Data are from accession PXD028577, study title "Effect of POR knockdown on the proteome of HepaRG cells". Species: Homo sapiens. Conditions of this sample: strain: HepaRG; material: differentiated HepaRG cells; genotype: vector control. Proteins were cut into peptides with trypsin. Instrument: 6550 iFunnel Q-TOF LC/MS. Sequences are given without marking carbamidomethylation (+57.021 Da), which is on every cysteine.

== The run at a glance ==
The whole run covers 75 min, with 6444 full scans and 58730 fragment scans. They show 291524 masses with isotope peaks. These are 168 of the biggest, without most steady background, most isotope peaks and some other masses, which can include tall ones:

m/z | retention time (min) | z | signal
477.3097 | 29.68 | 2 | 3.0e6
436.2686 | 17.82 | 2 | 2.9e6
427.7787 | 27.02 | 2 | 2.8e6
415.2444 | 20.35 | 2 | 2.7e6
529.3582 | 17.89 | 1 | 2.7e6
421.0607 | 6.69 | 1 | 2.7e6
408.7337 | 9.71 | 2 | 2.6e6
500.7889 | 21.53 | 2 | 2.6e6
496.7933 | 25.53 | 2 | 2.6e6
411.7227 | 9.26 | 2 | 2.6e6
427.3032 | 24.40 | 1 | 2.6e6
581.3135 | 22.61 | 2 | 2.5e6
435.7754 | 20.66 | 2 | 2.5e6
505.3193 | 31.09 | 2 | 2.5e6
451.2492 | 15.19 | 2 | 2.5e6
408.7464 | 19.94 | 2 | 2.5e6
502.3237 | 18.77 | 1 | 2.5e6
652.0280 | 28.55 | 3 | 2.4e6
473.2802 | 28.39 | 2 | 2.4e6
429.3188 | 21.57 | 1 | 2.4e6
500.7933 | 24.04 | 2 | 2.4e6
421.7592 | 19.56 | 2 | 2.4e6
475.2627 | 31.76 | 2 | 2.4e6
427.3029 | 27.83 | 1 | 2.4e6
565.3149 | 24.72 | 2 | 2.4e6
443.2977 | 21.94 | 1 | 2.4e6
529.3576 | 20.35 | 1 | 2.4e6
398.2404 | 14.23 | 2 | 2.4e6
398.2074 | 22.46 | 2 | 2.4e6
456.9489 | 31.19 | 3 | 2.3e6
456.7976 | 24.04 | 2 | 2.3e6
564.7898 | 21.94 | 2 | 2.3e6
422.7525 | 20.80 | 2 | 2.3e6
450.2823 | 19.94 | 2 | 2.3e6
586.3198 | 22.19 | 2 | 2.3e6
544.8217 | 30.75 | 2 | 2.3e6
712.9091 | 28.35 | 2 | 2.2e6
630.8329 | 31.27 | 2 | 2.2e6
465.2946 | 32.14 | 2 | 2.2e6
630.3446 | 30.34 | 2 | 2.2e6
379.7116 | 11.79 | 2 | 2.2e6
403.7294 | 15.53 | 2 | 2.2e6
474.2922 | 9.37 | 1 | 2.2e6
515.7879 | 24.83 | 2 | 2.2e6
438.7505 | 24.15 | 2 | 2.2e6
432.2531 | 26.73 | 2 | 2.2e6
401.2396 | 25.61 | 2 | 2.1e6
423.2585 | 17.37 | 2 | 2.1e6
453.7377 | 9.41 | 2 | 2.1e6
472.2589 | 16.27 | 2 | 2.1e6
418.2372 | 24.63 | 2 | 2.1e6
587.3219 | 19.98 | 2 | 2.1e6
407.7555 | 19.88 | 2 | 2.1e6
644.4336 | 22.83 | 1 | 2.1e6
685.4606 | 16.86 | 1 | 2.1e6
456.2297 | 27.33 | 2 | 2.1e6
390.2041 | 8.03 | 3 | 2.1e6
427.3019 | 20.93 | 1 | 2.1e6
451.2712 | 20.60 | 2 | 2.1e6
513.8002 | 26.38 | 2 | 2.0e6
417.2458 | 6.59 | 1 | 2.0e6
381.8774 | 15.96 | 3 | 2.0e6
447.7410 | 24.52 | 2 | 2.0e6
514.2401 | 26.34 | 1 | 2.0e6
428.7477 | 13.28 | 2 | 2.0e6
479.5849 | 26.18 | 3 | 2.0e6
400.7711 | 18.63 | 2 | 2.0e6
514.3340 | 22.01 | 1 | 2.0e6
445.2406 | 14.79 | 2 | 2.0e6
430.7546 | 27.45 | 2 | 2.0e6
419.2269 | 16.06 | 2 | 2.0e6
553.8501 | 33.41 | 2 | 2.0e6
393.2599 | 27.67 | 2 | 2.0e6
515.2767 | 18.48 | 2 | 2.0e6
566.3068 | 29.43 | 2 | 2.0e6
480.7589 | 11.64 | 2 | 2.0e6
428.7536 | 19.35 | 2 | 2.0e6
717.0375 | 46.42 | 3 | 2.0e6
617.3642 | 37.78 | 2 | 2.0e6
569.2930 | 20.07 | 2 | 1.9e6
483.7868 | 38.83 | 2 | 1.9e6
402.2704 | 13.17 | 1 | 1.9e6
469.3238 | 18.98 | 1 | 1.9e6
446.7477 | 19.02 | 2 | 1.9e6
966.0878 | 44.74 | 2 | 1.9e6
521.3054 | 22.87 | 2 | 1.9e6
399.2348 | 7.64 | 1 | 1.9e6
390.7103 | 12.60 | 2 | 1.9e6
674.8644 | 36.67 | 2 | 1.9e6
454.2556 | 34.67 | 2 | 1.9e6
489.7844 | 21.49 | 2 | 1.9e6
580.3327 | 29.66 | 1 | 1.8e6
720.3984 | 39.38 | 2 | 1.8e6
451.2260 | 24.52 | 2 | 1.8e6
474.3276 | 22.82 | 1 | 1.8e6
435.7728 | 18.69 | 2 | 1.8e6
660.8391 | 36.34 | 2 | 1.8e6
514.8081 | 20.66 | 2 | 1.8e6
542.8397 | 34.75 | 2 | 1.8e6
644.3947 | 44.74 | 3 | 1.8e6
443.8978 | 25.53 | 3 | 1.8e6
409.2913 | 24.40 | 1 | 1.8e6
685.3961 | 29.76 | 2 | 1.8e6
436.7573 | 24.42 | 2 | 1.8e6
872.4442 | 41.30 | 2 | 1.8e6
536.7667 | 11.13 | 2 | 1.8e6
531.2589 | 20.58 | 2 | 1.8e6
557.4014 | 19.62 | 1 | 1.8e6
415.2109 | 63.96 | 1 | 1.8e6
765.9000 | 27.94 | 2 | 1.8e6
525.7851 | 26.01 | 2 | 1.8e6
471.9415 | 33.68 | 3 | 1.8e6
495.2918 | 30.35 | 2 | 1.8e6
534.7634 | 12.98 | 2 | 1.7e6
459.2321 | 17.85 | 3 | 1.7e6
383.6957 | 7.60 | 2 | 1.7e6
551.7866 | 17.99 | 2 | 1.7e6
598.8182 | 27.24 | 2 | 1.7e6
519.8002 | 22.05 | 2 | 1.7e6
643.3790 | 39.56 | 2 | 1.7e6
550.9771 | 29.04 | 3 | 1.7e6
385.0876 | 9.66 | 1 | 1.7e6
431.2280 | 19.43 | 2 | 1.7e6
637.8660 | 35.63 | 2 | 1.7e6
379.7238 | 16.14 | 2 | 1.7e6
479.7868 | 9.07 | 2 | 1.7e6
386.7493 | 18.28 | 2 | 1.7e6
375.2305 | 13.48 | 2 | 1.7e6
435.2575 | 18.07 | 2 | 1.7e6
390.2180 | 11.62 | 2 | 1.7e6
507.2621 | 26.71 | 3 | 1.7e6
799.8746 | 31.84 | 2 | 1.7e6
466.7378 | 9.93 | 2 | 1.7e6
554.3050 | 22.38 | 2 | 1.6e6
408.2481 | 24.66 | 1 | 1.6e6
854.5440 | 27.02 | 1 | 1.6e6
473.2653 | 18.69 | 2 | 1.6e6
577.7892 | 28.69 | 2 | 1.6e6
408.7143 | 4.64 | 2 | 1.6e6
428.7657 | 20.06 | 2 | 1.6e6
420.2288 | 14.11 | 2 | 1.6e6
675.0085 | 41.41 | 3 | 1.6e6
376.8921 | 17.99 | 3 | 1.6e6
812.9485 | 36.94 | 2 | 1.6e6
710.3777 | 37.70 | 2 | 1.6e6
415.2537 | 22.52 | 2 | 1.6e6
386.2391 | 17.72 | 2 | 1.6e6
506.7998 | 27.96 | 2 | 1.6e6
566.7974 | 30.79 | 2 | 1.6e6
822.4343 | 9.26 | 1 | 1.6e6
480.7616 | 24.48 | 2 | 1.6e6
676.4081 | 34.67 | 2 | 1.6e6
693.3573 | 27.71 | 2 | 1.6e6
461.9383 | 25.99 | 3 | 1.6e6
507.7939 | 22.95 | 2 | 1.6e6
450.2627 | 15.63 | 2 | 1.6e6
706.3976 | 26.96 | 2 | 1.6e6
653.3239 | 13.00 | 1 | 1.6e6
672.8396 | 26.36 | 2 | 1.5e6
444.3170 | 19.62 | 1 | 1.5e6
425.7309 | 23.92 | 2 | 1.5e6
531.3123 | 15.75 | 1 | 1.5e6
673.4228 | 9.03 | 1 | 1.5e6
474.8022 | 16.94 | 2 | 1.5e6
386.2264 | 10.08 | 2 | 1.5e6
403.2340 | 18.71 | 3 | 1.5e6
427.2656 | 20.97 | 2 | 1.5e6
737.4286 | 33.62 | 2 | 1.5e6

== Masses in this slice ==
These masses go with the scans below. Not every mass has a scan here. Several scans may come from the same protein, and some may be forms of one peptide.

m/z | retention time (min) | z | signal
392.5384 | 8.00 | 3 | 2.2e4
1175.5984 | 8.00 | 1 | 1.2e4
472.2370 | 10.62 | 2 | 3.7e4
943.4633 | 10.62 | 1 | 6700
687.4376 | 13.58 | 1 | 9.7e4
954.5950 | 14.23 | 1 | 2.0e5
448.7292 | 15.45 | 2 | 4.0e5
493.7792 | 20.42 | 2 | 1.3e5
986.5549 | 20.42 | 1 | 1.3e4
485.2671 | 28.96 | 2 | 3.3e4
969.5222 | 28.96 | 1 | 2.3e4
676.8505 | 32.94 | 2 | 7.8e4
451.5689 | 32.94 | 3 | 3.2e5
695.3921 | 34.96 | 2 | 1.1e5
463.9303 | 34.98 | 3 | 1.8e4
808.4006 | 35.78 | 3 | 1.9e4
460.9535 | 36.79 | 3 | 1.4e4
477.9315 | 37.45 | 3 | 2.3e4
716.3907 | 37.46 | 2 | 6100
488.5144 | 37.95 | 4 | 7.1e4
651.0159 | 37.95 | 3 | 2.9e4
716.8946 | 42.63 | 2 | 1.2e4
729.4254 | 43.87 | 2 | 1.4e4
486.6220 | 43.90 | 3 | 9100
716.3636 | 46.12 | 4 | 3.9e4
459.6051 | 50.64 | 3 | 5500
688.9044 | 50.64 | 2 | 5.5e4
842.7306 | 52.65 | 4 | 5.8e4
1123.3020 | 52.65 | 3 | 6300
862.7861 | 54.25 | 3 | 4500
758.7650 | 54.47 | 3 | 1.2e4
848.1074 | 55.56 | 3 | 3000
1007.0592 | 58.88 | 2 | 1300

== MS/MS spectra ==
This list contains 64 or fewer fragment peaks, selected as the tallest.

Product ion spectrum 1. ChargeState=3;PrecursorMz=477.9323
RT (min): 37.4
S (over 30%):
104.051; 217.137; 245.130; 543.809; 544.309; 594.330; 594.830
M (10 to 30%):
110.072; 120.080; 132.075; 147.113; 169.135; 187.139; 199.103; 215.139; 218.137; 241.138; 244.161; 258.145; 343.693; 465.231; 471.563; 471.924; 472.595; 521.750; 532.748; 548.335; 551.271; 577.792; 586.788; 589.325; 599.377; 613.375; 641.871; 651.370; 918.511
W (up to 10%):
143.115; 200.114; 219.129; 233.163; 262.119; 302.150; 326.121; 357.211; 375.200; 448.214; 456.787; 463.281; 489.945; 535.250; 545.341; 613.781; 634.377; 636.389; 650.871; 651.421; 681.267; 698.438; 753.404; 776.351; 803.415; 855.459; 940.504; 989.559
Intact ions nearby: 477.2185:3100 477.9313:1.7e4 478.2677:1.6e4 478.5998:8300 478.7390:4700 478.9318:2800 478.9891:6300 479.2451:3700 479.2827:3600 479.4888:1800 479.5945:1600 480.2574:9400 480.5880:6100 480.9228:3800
Peaks accounted for: {"y1 +K": 147.113, "y4²⁺ +NIL": 244.161, "y7 +FHF": 918.511, "y8 +A": 989.559, "y9²⁺ +P": 543.809, "y10²⁺ +T": 594.330, "y11²⁺ +L": 650.871, "b2 +ML": 245.130, "b10²⁺": 586.788, "y11-H2O²⁺": 641.871, "b9-NH3²⁺": 521.750, "b10-H2O²⁺": 577.792, "a2": 217.137, "p-H2O³⁺": 471.924, "internal-FNI": 375.200, "imm. M": 104.051, "imm. H": 110.072, "imm. F": 120.080}
Putative peptide: MLTPAFHFNILK (confidence 99%)
Protein: Cytochrome P450 4F11 (CYP4F11, Q9HBI6) (or a close relative)

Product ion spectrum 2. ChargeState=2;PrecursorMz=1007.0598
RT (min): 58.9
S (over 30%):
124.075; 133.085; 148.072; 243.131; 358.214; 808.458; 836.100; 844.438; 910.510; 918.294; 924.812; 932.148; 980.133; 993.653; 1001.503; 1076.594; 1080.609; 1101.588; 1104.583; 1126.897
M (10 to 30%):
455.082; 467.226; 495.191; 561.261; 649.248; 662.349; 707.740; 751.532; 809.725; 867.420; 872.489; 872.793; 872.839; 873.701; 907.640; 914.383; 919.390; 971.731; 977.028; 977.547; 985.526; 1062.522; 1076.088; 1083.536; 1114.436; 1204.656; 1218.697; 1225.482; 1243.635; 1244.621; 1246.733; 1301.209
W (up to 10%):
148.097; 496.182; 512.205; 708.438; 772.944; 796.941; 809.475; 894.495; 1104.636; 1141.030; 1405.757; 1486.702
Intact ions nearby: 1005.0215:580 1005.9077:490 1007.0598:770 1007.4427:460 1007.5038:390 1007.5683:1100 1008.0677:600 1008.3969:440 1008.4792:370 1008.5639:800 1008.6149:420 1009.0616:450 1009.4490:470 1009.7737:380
Peaks accounted for: {"y6": 662.349, "y10": 1076.594, "y11 +Q": 1204.656, "y16²⁺": 872.489, "b6": 708.438, "b7 +T": 809.475}
Putative peptide: [Carbamyl]-LLEPLVTQVTTLVNTNSK (confidence 35%); alternatively none of these (confidence 65%)
Protein: Catenin alpha-1 (CTNNA1, P35221), if the peptide is right

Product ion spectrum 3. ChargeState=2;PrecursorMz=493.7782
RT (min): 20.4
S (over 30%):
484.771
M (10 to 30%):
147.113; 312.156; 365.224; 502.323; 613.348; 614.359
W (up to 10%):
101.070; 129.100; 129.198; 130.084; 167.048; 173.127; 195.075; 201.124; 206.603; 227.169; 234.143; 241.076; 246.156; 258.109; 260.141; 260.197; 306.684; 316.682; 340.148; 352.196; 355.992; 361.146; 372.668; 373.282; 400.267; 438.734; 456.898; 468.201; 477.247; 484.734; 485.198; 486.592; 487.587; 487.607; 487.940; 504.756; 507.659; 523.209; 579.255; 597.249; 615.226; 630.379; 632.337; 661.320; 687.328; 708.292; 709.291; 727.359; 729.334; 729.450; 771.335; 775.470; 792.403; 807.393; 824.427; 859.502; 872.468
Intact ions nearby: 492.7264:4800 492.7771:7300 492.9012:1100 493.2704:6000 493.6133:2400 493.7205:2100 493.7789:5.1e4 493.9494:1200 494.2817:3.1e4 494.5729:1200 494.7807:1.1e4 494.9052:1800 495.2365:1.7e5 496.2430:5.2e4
Peaks accounted for: {"y1 +K": 147.113, "y2 +L": 260.197, "y3 +L": 373.282, "y4 +E": 502.323, "y5 +Q": 630.379, "y6 +V": 729.450, "y6²⁺": 365.224, "b2 +QE": 258.109, "b6": 727.359, "y1-NH3": 130.084, "b3-NH3": 340.148, "b5-NH3": 597.249, "a1": 101.070, "p-H2O²⁺": 484.771}
Putative peptide: QEVQELLK (confidence 99%)
Protein: Cytochrome P450 4F11 (CYP4F11, Q9HBI6) (or a close relative)

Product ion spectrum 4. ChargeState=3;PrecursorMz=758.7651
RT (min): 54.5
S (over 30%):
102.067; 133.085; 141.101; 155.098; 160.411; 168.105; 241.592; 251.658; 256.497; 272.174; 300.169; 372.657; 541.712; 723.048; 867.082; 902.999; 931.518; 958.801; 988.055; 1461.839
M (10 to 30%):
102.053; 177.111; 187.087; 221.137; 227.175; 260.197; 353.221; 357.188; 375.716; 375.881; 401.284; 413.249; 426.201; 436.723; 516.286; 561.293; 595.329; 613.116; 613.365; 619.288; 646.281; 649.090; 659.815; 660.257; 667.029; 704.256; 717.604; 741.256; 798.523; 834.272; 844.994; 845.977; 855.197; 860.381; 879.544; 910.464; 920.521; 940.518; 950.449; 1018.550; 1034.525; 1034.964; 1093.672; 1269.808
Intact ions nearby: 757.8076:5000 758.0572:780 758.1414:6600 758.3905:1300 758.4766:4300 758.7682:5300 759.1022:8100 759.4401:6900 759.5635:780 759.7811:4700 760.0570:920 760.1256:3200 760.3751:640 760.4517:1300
Peaks accounted for: {"y3 +IIR": 401.284, "y5 +PD": 613.365, "y6²⁺ +H": 375.716, "y7 +C": 910.464, "y15²⁺": 902.999, "y16²⁺ +G": 931.518, "y17²⁺ +L": 988.055, "b2 +LW": 300.169, "b3 +L": 413.249, "y14-NH3²⁺": 845.977, "a2": 272.174, "internal-WLG": 357.188}
Putative peptide: LWLGPTFPLLILCHPDIIR (confidence 90%)
Protein: Cytochrome P450 4F11 (CYP4F11, Q9HBI6)

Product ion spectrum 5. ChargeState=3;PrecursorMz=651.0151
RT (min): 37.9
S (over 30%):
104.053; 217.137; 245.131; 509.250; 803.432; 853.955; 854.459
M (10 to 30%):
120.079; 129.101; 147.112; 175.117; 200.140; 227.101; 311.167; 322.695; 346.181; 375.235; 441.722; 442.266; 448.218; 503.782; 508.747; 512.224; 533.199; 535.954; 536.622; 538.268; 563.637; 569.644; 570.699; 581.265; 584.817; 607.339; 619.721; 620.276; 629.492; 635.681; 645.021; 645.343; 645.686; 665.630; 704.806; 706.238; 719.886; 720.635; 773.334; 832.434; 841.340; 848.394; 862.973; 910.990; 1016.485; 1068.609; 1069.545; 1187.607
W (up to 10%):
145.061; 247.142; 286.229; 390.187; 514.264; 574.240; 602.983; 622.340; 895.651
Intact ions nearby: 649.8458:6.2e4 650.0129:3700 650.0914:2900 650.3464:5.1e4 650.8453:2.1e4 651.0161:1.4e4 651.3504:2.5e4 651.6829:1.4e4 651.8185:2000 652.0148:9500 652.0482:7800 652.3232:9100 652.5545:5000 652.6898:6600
Compared with scan 1, the neutral mass is about 519.25 Da heavier. The peaks in common include scan 1's b2 and y1. Shifted by that mass, divided by the ion's charge: that scan's y9²⁺ to 803.432 (y13²⁺ here), y10²⁺ to 853.955 (y14²⁺ here).
Peaks accounted for: {"y1 +K": 147.112, "y4 +PYM": 538.268, "y13²⁺": 803.432, "y13³⁺": 535.954, "y14²⁺ +T": 853.955, "b2 +ML": 245.131, "b3 +T": 346.181, "b5 +PA": 514.264, "y1-H2O": 129.101, "a2": 217.137, "p-NH3³⁺": 645.343, "imm. M": 104.053, "imm. F": 120.079, "y14²⁺ iso1": 854.459}
Putative peptide: MLTPAFHFNILKPYMK (confidence 90%)
Protein: Cytochrome P450 4F11 (CYP4F11, Q9HBI6) (or a close relative)

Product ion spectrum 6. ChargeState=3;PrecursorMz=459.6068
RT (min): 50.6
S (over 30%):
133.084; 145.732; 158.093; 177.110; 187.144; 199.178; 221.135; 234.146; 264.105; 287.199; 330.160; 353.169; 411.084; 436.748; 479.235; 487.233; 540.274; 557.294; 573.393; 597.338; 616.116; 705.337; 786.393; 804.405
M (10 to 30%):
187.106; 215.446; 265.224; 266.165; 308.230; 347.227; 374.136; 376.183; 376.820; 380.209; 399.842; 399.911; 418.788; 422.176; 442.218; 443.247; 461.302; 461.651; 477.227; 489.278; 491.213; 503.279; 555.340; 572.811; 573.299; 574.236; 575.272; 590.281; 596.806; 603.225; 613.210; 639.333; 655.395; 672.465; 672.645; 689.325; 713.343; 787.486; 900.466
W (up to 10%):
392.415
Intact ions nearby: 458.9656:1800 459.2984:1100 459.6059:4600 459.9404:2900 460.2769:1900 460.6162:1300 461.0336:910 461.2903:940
Peaks accounted for: {"y2 +SK": 234.146, "y3 +L": 347.227, "y5 +LL": 573.393, "y5²⁺": 287.199, "y6 +V": 672.465, "y7 +D": 787.486, "b3 +TLD": 330.160, "b4 +F": 477.227, "b6 +ID": 705.337, "b7 +V": 804.405, "b7-H2O": 786.393, "a2": 187.144, "internal-LDF": 376.183}
Putative peptide: TLDFIDVLLLSK (confidence 99%)
Protein: Cytochrome P450 4F11 (CYP4F11, Q9HBI6) (or a close relative)

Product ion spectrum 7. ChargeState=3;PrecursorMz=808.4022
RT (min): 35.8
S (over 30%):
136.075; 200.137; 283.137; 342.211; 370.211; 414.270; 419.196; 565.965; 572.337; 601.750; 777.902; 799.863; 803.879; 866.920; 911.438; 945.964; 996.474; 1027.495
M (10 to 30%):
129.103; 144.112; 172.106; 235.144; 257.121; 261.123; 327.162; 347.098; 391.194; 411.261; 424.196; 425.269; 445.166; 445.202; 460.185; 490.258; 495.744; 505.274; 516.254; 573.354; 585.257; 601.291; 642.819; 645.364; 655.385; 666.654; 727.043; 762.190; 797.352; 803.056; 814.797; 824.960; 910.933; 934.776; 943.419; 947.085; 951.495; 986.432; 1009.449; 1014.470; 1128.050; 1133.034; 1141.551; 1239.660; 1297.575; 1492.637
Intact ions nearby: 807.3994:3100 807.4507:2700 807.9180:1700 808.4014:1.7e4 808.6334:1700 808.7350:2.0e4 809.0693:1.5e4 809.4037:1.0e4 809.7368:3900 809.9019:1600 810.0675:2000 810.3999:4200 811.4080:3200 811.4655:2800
Peaks accounted for: {"y4": 414.270, "y6 +SA": 572.337, "y16²⁺": 866.920, "y18²⁺ +AS": 945.964, "y19²⁺ +Y": 1027.495, "b3 +AAN": 257.121, "b4 +L": 370.211, "y1-H2O": 129.103, "b5-NH3": 516.254, "b19-H2O²⁺": 996.474, "a4": 342.211, "imm. Y": 136.075}
Putative peptide: AANLYASSPHSDFLDYVSAPIGK (confidence 90%)
Protein: Hydroxyacid-oxoacid transhydrogenase, mitochondrial (ADHFE1, Q8IWW8)

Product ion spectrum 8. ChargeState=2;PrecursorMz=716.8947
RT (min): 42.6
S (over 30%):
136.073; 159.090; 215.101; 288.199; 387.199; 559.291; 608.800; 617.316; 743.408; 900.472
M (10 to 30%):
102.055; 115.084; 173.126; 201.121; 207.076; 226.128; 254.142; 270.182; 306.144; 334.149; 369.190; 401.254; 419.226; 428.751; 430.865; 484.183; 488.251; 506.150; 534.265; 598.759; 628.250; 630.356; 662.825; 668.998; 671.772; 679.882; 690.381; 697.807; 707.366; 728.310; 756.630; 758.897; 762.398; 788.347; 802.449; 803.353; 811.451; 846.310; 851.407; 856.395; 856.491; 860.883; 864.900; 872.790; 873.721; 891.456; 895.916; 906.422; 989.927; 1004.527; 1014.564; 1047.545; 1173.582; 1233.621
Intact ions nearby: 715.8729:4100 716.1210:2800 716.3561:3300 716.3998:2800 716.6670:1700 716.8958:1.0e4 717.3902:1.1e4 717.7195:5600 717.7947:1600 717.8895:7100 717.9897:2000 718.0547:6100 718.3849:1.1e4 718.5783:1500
Peaks accounted for: {"y7": 743.408, "y8 +I": 856.491, "y8²⁺": 428.751, "y10 +SA": 1014.564, "b1 +[Carbamyl]-Y": 207.076, "b2 +V": 306.144, "b3 +I": 419.226, "b6 +SAI": 690.381, "b4-H2O": 488.251, "b5-H2O": 559.291, "imm. Y": 136.073}
Putative peptide: [Carbamyl]-YVISAIPPTLGMK (confidence 40%); alternatively none of these (confidence 60%)
Protein: Amine oxidase [flavin-containing] B (MAOB, P27338), if the peptide is right

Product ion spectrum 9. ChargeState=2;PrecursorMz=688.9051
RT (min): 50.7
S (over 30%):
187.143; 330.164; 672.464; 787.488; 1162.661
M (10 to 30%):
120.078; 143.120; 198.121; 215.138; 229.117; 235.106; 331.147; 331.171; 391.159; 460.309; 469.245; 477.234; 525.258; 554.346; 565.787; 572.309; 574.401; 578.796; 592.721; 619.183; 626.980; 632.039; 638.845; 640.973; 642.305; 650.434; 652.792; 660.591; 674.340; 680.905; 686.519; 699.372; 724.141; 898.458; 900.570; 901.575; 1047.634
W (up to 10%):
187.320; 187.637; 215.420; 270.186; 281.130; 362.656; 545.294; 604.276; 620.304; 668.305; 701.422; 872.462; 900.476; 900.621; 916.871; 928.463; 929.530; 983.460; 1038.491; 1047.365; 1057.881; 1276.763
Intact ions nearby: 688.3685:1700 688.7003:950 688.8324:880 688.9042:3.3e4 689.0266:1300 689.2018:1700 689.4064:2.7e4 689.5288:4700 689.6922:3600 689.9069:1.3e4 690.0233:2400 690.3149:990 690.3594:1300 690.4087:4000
The same neutral mass as scan 6, at another charge and at about the same time. The peaks in common include that scan's b3, b4, y6 and y7.
Peaks accounted for: {"y4": 460.309, "y6 +VL": 672.464, "y7 +D": 787.488, "y8 +I": 900.570, "y9 +F": 1047.634, "y10 +D": 1162.661, "b2 +TL": 215.138, "b3 +D": 330.164, "b4 +F": 477.234, "b5-H2O": 572.309, "a2": 187.143, "imm. F": 120.078}
Putative peptide: TLDFIDVLLLSK (confidence 99%)
Protein: Cytochrome P450 4F11 (CYP4F11, Q9HBI6) (or a close relative)

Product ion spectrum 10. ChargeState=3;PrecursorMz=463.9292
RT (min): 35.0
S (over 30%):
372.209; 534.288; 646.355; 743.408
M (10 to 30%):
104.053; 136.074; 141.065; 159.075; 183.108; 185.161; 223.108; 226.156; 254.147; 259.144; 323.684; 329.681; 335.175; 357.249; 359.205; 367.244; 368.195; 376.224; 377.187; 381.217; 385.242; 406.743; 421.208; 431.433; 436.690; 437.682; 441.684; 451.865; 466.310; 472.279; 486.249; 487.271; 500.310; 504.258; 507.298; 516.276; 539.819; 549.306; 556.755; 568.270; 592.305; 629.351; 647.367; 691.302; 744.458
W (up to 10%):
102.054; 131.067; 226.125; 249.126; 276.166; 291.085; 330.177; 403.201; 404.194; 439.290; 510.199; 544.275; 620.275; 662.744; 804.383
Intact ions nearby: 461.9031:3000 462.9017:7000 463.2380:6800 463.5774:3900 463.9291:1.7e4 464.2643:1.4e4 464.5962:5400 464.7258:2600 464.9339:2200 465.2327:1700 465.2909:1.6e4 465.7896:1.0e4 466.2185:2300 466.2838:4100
Peaks accounted for: {"y3 +GMK": 335.175, "y5 +TL": 549.306, "y6 +P": 646.355, "y6²⁺": 323.684, "y7 +P": 743.408, "y7²⁺": 372.209, "b3 +YVI": 376.224, "b5 +SA": 534.288, "b6 +I": 647.367, "y2-NH3²⁺": 131.067, "b5-H2O": 516.276, "internal-ISAI": 385.242, "internal-TLGM": 403.201, "imm. M": 104.053, "imm. Y": 136.074}
Putative peptide: YVISAIPPTLGMK (confidence 99%)
Protein: Amine oxidase [flavin-containing] B (MAOB, P27338)

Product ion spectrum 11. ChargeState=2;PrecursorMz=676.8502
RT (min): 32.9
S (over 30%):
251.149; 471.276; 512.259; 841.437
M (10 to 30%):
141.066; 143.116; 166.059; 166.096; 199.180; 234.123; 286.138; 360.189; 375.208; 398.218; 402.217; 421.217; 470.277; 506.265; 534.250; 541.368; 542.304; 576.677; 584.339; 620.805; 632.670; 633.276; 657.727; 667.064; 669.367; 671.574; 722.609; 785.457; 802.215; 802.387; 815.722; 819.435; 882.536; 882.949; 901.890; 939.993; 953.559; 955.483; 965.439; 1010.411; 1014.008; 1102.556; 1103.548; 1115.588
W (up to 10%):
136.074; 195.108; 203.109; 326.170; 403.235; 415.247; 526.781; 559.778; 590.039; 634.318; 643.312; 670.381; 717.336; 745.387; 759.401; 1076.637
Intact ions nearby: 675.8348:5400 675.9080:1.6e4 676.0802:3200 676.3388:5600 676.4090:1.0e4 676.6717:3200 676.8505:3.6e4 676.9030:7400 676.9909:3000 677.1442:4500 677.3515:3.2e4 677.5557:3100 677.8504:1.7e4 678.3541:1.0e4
Peaks accounted for: {"y4": 534.250, "y7 +PPL": 841.437, "y7²⁺": 421.217, "y8 +N": 955.483, "y9 +F": 1102.556, "b2 +IH": 251.149, "b3 +F": 398.218, "b4 +N": 512.259}
Putative peptide: IHFNPPLPMMR (confidence 90%)
Protein: Amine oxidase [flavin-containing] B (MAOB, P27338)

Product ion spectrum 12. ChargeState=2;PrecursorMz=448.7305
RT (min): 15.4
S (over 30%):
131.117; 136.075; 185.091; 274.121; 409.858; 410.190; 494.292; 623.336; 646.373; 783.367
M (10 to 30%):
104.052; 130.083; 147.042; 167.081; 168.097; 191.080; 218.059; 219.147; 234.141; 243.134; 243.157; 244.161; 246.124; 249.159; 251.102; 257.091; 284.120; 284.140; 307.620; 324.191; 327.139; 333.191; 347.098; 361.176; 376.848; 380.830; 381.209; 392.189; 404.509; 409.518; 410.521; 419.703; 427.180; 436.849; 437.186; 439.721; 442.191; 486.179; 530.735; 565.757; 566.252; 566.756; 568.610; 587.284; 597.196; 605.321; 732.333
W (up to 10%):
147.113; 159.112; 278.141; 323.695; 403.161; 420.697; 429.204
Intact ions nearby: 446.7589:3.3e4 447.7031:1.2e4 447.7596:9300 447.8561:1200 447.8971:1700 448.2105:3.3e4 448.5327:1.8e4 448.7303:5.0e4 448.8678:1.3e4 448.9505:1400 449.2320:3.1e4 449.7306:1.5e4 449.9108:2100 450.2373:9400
Peaks accounted for: {"y1 +K": 147.113, "y3 +YA": 381.209, "y4 +L": 494.292, "y5 +E": 623.336, "y6 +C": 783.367, "y6²⁺": 392.189, "b2 +LC": 274.121, "b3 +E": 403.161, "y1-NH3": 130.083, "y5-H2O": 605.321, "b6-H2O": 732.333, "a2": 246.124, "p-H2O²⁺": 439.721, "imm. Y": 136.075}
Putative peptide: LCELYAK (confidence 50%); alternatively ICELYAK (confidence 50%)
I/L variants: identical fragment masses.
Protein: Amine oxidase [flavin-containing] B (MAOB, P27338) (or a close relative)

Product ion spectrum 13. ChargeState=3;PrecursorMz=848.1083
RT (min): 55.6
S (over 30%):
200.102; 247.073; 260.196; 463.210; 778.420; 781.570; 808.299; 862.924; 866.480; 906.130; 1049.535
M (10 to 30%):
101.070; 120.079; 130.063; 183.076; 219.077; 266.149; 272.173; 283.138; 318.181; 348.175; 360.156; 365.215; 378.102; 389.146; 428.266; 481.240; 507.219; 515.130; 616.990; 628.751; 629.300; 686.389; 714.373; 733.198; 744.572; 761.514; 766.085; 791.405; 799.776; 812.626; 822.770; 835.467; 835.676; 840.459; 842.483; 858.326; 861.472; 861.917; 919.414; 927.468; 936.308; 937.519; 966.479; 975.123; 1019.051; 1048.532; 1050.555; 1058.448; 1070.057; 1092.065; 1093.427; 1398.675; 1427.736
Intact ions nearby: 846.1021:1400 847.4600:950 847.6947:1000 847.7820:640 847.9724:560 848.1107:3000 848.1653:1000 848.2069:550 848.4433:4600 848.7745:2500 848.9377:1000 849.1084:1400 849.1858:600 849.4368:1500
Peaks accounted for: {"y5": 463.210, "y14": 1427.736, "y14²⁺": 714.373, "y15²⁺ +K": 778.420, "y20²⁺": 1092.065, "b2 +DM": 247.073, "b3 +I": 360.156, "b4 +F": 507.219, "b11": 1398.675, "b16²⁺": 927.468, "b15-H2O²⁺": 861.917, "a2": 219.077, "internal-GFL": 318.181, "internal-IFYG": 481.240, "imm. F": 120.079}
Putative peptide: DMIFYGFLKPWLGDGLLLSGGDK (confidence 90%)
Protein: Cytochrome P450 4F11 (CYP4F11, Q9HBI6)

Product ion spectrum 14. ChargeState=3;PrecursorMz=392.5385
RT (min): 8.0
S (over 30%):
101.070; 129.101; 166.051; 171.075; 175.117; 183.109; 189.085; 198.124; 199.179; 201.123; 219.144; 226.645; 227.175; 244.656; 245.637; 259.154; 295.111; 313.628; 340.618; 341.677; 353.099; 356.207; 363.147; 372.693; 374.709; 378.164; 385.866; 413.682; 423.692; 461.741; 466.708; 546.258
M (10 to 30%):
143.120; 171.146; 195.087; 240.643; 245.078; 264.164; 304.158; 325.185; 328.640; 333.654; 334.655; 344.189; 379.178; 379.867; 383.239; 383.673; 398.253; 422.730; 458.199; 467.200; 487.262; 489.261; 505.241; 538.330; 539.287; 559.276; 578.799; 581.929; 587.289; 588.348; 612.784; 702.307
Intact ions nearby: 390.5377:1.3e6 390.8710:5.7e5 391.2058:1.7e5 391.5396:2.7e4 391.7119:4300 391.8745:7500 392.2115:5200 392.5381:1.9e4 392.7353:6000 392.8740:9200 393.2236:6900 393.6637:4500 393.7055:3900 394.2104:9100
Peaks accounted for: {"y1 +R": 175.117, "y2 +E": 304.158, "y5 +GGQ": 546.258, "b2 +II": 227.175, "y9-NH3²⁺": 466.708, "a2": 199.179, "imm. Q": 101.070}
Putative peptide: IISTTNGGQER (confidence 90%)
Protein: Amine oxidase [flavin-containing] B (MAOB, P27338)

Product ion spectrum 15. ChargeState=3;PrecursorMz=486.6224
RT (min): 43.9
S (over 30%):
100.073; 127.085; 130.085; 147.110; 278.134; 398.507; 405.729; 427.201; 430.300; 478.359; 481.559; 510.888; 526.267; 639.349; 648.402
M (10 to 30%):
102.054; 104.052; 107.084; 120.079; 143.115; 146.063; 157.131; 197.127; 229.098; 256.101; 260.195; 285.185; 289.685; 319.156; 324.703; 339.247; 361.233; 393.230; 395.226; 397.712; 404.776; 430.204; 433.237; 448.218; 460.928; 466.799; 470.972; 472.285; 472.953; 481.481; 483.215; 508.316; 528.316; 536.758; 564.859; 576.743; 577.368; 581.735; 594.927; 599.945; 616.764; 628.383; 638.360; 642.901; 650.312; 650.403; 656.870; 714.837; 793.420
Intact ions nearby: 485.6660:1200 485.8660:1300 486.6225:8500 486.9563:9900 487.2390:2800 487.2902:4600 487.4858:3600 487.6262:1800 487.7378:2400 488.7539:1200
Peaks accounted for: {"y1 +K": 147.110, "y2 +L": 260.195, "y4 +GI": 430.300, "y5 +F": 577.368, "y6 +A": 648.402, "y6²⁺": 324.703, "y8²⁺ +IK[Carbamyl]": 466.799, "y10²⁺ +PV": 564.859, "b2 +MP": 229.098, "b4 +TP": 427.201, "b5 +V": 526.267, "b6 +I": 639.349, "b7²⁺ +K[Carbamyl]": 405.729, "y1-NH3": 130.085, "b7-NH3": 793.420, "internal-PTPV": 395.226, "imm. M": 104.052, "imm. F": 120.079}
Putative peptide: MPTPVIK[Carbamyl]AFGILK (confidence 90%)
Protein: Fumarate hydratase, mitochondrial (FH, P07954)

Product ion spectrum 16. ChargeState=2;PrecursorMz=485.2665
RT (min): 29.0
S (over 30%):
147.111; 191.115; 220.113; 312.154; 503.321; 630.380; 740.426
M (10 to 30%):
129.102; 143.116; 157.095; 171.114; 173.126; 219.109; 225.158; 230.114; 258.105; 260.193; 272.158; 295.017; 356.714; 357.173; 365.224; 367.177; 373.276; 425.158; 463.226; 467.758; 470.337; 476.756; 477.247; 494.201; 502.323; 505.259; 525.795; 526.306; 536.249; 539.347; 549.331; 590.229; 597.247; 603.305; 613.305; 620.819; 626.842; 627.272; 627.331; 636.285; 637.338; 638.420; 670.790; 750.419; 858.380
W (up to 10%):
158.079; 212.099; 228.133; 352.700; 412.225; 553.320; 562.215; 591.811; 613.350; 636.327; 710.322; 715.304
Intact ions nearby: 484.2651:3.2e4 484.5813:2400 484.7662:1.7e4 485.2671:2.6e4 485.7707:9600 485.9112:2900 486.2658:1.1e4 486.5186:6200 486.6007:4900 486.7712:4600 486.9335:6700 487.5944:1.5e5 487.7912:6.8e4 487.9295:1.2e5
Relative to scan 3, this peptide measures about 17.02 Da lighter. The peaks in common include that scan's y1, y2, y3, y4, y5 and y6²⁺. Moved by the same mass: scan 3's b6 to 710.322.
Peaks accounted for: {"y1 +K": 147.111, "y2 +L": 260.193, "y3 +L": 373.276, "y4 +E": 502.323, "y5 +Q": 630.380, "y6²⁺ +V": 365.224, "b5": 597.247, "b6 +L": 710.322, "y1-H2O": 129.102, "y5-NH3": 613.350, "y6-NH3²⁺": 356.714, "a3": 312.154, "p-NH3²⁺": 476.756, "internal-EVQ": 357.173}
Putative peptide: [Gln->pyro-Glu]-QEVQELLK (confidence 99%)
Protein: Cytochrome P450 4F11 (CYP4F11, Q9HBI6) (or a close relative)

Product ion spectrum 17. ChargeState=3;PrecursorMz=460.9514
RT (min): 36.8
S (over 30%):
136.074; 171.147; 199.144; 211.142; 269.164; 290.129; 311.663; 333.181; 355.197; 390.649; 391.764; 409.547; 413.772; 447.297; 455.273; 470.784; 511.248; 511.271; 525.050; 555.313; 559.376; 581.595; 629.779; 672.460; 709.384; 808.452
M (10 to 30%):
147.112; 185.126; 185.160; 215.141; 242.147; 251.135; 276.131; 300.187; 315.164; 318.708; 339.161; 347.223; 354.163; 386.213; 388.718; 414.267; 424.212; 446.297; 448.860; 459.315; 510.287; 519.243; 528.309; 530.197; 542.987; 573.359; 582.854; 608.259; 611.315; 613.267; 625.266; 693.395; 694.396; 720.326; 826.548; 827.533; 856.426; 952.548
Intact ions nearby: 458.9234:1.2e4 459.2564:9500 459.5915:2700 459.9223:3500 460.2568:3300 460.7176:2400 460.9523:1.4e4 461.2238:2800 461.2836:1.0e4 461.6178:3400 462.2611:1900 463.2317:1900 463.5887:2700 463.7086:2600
Peaks accounted for: {"y1 +K": 147.112, "y3 +TV": 347.223, "y4 +V": 446.297, "y5 +L": 559.376, "y6 +L": 672.460, "y8 +PG": 826.548, "y8²⁺": 413.772, "b2 +VV": 199.144, "b5 +EIN": 555.313, "b7 +PG": 709.384, "y4-NH3²⁺": 215.141, "y11-H2O²⁺": 582.854, "a2": 171.147, "a3": 300.187, "p-NH3³⁺": 455.273}
Putative peptide: VVEINPGLLVTVK (confidence 99%)
Protein: Peroxisomal sarcosine oxidase (PIPOX, Q9P0Z9)

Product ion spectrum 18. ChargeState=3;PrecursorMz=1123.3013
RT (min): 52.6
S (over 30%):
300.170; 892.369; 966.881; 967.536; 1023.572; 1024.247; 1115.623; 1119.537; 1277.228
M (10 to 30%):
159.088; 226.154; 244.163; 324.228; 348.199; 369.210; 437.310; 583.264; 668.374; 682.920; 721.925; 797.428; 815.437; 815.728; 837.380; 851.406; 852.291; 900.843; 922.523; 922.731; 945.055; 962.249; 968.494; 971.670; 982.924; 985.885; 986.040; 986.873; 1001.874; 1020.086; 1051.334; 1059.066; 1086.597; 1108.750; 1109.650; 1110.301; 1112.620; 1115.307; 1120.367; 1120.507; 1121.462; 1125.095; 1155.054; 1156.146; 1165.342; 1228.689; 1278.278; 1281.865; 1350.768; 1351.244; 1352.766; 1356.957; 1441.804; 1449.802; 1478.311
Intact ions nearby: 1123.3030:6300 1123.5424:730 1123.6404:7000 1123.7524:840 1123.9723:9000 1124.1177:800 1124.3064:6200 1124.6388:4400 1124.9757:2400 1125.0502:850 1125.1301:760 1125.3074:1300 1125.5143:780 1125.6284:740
Against scan 4, this peptide measures about 1093.61 Da heavier. Shared peaks include that scan's b2. Shifted by that mass, divided by the ion's charge: that scan's y6²⁺ to 922.523 (y18²⁺ here), y15²⁺ to 1449.802 (y27²⁺ here), y16²⁺ to 1478.311 (y28²⁺ here).
Peaks accounted for: {"y2 +PK": 244.163, "y12": 1112.620, "y18²⁺": 922.523, "y20²⁺ +LC": 1059.066, "y21²⁺ +I": 1115.623, "y23²⁺ +LL": 1228.689, "y24²⁺ +P": 1277.228, "y25²⁺ +F": 1350.768, "y27²⁺ +PT": 1449.802, "y28²⁺ +G": 1478.311, "y29³⁺ +L": 1023.572, "b2 +LW": 300.170, "b6": 668.374, "b7 +F": 815.437, "y2-H2O": 226.154, "b7-H2O": 797.428, "internal-LGPT": 369.210, "internal-PLLI": 437.310, "imm. W": 159.088}
Putative peptide: LWLGPTFPLLILCHPDIIRPITSASAAVAPK (confidence 90%)
Protein: Cytochrome P450 4F11 (CYP4F11, Q9HBI6)

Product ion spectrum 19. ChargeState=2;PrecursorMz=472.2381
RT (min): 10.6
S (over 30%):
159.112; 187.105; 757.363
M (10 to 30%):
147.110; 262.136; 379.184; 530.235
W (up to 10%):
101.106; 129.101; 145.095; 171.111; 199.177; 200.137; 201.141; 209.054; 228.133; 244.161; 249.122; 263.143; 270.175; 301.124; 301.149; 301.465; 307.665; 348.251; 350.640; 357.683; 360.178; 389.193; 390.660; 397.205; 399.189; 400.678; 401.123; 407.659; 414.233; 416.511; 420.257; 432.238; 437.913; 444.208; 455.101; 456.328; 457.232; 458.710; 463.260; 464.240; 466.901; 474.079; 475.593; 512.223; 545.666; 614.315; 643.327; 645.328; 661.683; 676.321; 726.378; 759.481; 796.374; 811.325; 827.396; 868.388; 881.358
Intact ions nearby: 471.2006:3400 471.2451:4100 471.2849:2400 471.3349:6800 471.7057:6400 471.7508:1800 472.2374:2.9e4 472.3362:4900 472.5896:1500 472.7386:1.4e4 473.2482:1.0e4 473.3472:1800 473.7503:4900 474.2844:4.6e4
Peaks accounted for: {"y1 +K": 147.110, "y2 +D": 262.136, "y4 +MH": 530.235, "y5 +I": 643.327, "y6 +N": 757.363, "y6²⁺": 379.184, "b2 +SV": 187.105, "b3 +N": 301.149, "b4 +I": 414.233, "b7²⁺ +MHD": 399.189, "y1-H2O": 129.101, "y4-H2O": 512.223, "b4-NH3": 397.205, "a2": 159.112, "internal-NI-CO": 200.137, "internal-NI": 228.133, "imm. K": 101.106}
Putative peptide: SVNIMHDK (confidence 99%)
Protein: Cytochrome P450 4F11 (CYP4F11, Q9HBI6)

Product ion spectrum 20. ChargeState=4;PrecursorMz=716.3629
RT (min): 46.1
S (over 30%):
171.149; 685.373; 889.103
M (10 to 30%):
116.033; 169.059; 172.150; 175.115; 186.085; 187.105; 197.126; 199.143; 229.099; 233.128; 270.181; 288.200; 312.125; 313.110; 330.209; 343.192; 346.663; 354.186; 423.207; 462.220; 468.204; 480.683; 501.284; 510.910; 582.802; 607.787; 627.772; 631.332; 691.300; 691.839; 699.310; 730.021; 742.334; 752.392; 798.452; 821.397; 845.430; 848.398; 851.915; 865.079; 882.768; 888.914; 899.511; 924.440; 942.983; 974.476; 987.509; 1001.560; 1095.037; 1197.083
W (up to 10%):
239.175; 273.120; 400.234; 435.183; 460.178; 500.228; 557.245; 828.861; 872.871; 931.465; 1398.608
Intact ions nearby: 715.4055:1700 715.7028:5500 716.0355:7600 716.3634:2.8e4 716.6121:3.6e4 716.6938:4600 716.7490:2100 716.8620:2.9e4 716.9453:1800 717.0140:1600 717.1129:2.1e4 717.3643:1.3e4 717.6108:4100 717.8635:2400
Peaks accounted for: {"y1 +R": 175.115, "y2 +L": 288.200, "y5 +PYH": 685.373, "y5²⁺": 343.192, "y6 +L": 798.452, "y7 +T": 899.511, "y16²⁺": 987.509, "y18³⁺ +DV": 730.021, "y22³⁺": 865.079, "b2 +VV": 199.143, "b3 +A": 270.181, "a2": 171.149, "internal-ANS": 273.120, "a2 iso1": 172.150}
Putative peptide: VVANSGFDVLCHALESYTTLPYHLR (confidence 90%)
Protein: Hydroxyacid-oxoacid transhydrogenase, mitochondrial (ADHFE1, Q8IWW8)

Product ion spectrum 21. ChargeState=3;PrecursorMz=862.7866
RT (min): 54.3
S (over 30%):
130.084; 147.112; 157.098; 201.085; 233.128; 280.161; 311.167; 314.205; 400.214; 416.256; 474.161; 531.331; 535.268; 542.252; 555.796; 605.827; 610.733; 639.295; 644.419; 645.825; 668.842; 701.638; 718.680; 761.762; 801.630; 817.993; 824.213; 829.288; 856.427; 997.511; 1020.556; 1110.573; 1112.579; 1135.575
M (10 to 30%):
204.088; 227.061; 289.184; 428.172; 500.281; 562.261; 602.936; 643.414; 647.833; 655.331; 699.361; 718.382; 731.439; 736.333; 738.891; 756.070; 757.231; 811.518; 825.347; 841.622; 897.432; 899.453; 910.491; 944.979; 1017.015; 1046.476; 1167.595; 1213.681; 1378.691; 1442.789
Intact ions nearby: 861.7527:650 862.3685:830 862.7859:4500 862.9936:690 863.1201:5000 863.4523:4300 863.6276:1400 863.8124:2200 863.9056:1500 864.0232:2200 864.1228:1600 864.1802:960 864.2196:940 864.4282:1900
Peaks accounted for: {"y1 +K": 147.112, "y3 +AA": 289.184, "y6 +LIQ": 643.414, "y13²⁺": 645.825, "y15²⁺ +VS": 738.891, "b2 +AE": 201.085, "b5 +VQN": 542.252, "b6 +L": 655.331, "b11": 1110.573, "y1-NH3": 130.084, "y4-NH3": 400.214, "y23-NH3²⁺": 1135.575}
Putative peptide: AEVQNLGGELVVSGVDSAMSLIQAAK (confidence 90%)
Protein: Catenin alpha-1 (CTNNA1, P35221)

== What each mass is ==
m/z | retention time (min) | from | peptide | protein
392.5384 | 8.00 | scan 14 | IISTTNGGQER | MAOB
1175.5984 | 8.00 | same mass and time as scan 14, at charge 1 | IISTTNGGQER | MAOB
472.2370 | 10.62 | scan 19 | SVNIMHDK | CYP4F11
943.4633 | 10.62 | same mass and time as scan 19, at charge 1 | SVNIMHDK | CYP4F11
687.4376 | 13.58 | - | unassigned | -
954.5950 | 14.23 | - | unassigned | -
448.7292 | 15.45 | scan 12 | LCELYAK (I or L uncertain) | MAOB (or a close relative)
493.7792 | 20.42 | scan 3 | QEVQELLK | CYP4F11 (or a close relative)
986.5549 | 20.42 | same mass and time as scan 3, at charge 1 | QEVQELLK | CYP4F11 (or a close relative)
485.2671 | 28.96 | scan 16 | [Gln->pyro-Glu]-QEVQELLK | CYP4F11 (or a close relative)
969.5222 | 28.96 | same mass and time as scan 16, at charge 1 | [Gln->pyro-Glu]-QEVQELLK | CYP4F11 (or a close relative)
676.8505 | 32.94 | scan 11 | IHFNPPLPMMR | MAOB
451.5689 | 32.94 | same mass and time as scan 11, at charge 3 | IHFNPPLPMMR | MAOB
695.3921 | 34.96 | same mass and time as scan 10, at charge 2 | YVISAIPPTLGMK | MAOB
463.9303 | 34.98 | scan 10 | YVISAIPPTLGMK | MAOB
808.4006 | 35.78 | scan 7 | AANLYASSPHSDFLDYVSAPIGK | ADHFE1
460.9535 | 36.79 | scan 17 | VVEINPGLLVTVK | PIPOX
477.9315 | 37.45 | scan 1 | MLTPAFHFNILK | CYP4F11 (or a close relative)
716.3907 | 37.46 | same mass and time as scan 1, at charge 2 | MLTPAFHFNILK | CYP4F11 (or a close relative)
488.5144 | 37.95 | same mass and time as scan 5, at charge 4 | MLTPAFHFNILKPYMK | CYP4F11 (or a close relative)
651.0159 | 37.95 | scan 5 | MLTPAFHFNILKPYMK | CYP4F11 (or a close relative)
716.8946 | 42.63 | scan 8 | [Carbamyl]-YVISAIPPTLGMK (only a guess) | MAOB, if the peptide is right
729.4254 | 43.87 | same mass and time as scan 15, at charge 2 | MPTPVIK[Carbamyl]AFGILK | FH
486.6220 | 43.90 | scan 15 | MPTPVIK[Carbamyl]AFGILK | FH
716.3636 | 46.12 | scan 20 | VVANSGFDVLCHALESYTTLPYHLR | ADHFE1
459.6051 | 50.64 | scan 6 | TLDFIDVLLLSK | CYP4F11 (or a close relative)
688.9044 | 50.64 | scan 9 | TLDFIDVLLLSK | CYP4F11 (or a close relative)
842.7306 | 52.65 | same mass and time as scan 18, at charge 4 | LWLGPTFPLLILCHPDIIRPITSASAAVAPK | CYP4F11
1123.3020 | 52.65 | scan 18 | LWLGPTFPLLILCHPDIIRPITSASAAVAPK | CYP4F11
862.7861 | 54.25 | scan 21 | AEVQNLGGELVVSGVDSAMSLIQAAK | CTNNA1
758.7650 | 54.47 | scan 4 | LWLGPTFPLLILCHPDIIR | CYP4F11
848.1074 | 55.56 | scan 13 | DMIFYGFLKPWLGDGLLLSGGDK | CYP4F11
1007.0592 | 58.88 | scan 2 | [Carbamyl]-LLEPLVTQVTTLVNTNSK (only a guess) | CTNNA1, if the peptide is right

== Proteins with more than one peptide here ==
- Scans 1, 3, 4, 5, 6, 9, 13, 16, 18 and 19: 8 peptides of Cytochrome P450 4F11 (CYP4F11, Q9HBI6). These scans cover residues 90-143, 150-165, 170-177, 295-306 and 356-363 of its 524 residues. 4 of the peptides could also come from a close relative.
- Scans 7 and 20: 2 peptides of Hydroxyacid-oxoacid transhydrogenase, mitochondrial (ADHFE1, Q8IWW8). These scans cover residues 148-170 and 235-259 of its 467 residues.
- Scans 10, 11, 12 and 14: 4 peptides of Amine oxidase [flavin-containing] B (MAOB, P27338). These scans cover residues 198-208, 259-282 and 364-370 of its 520 residues. 1 of the peptides could also come from a close relative. Scan 8 may belong here too.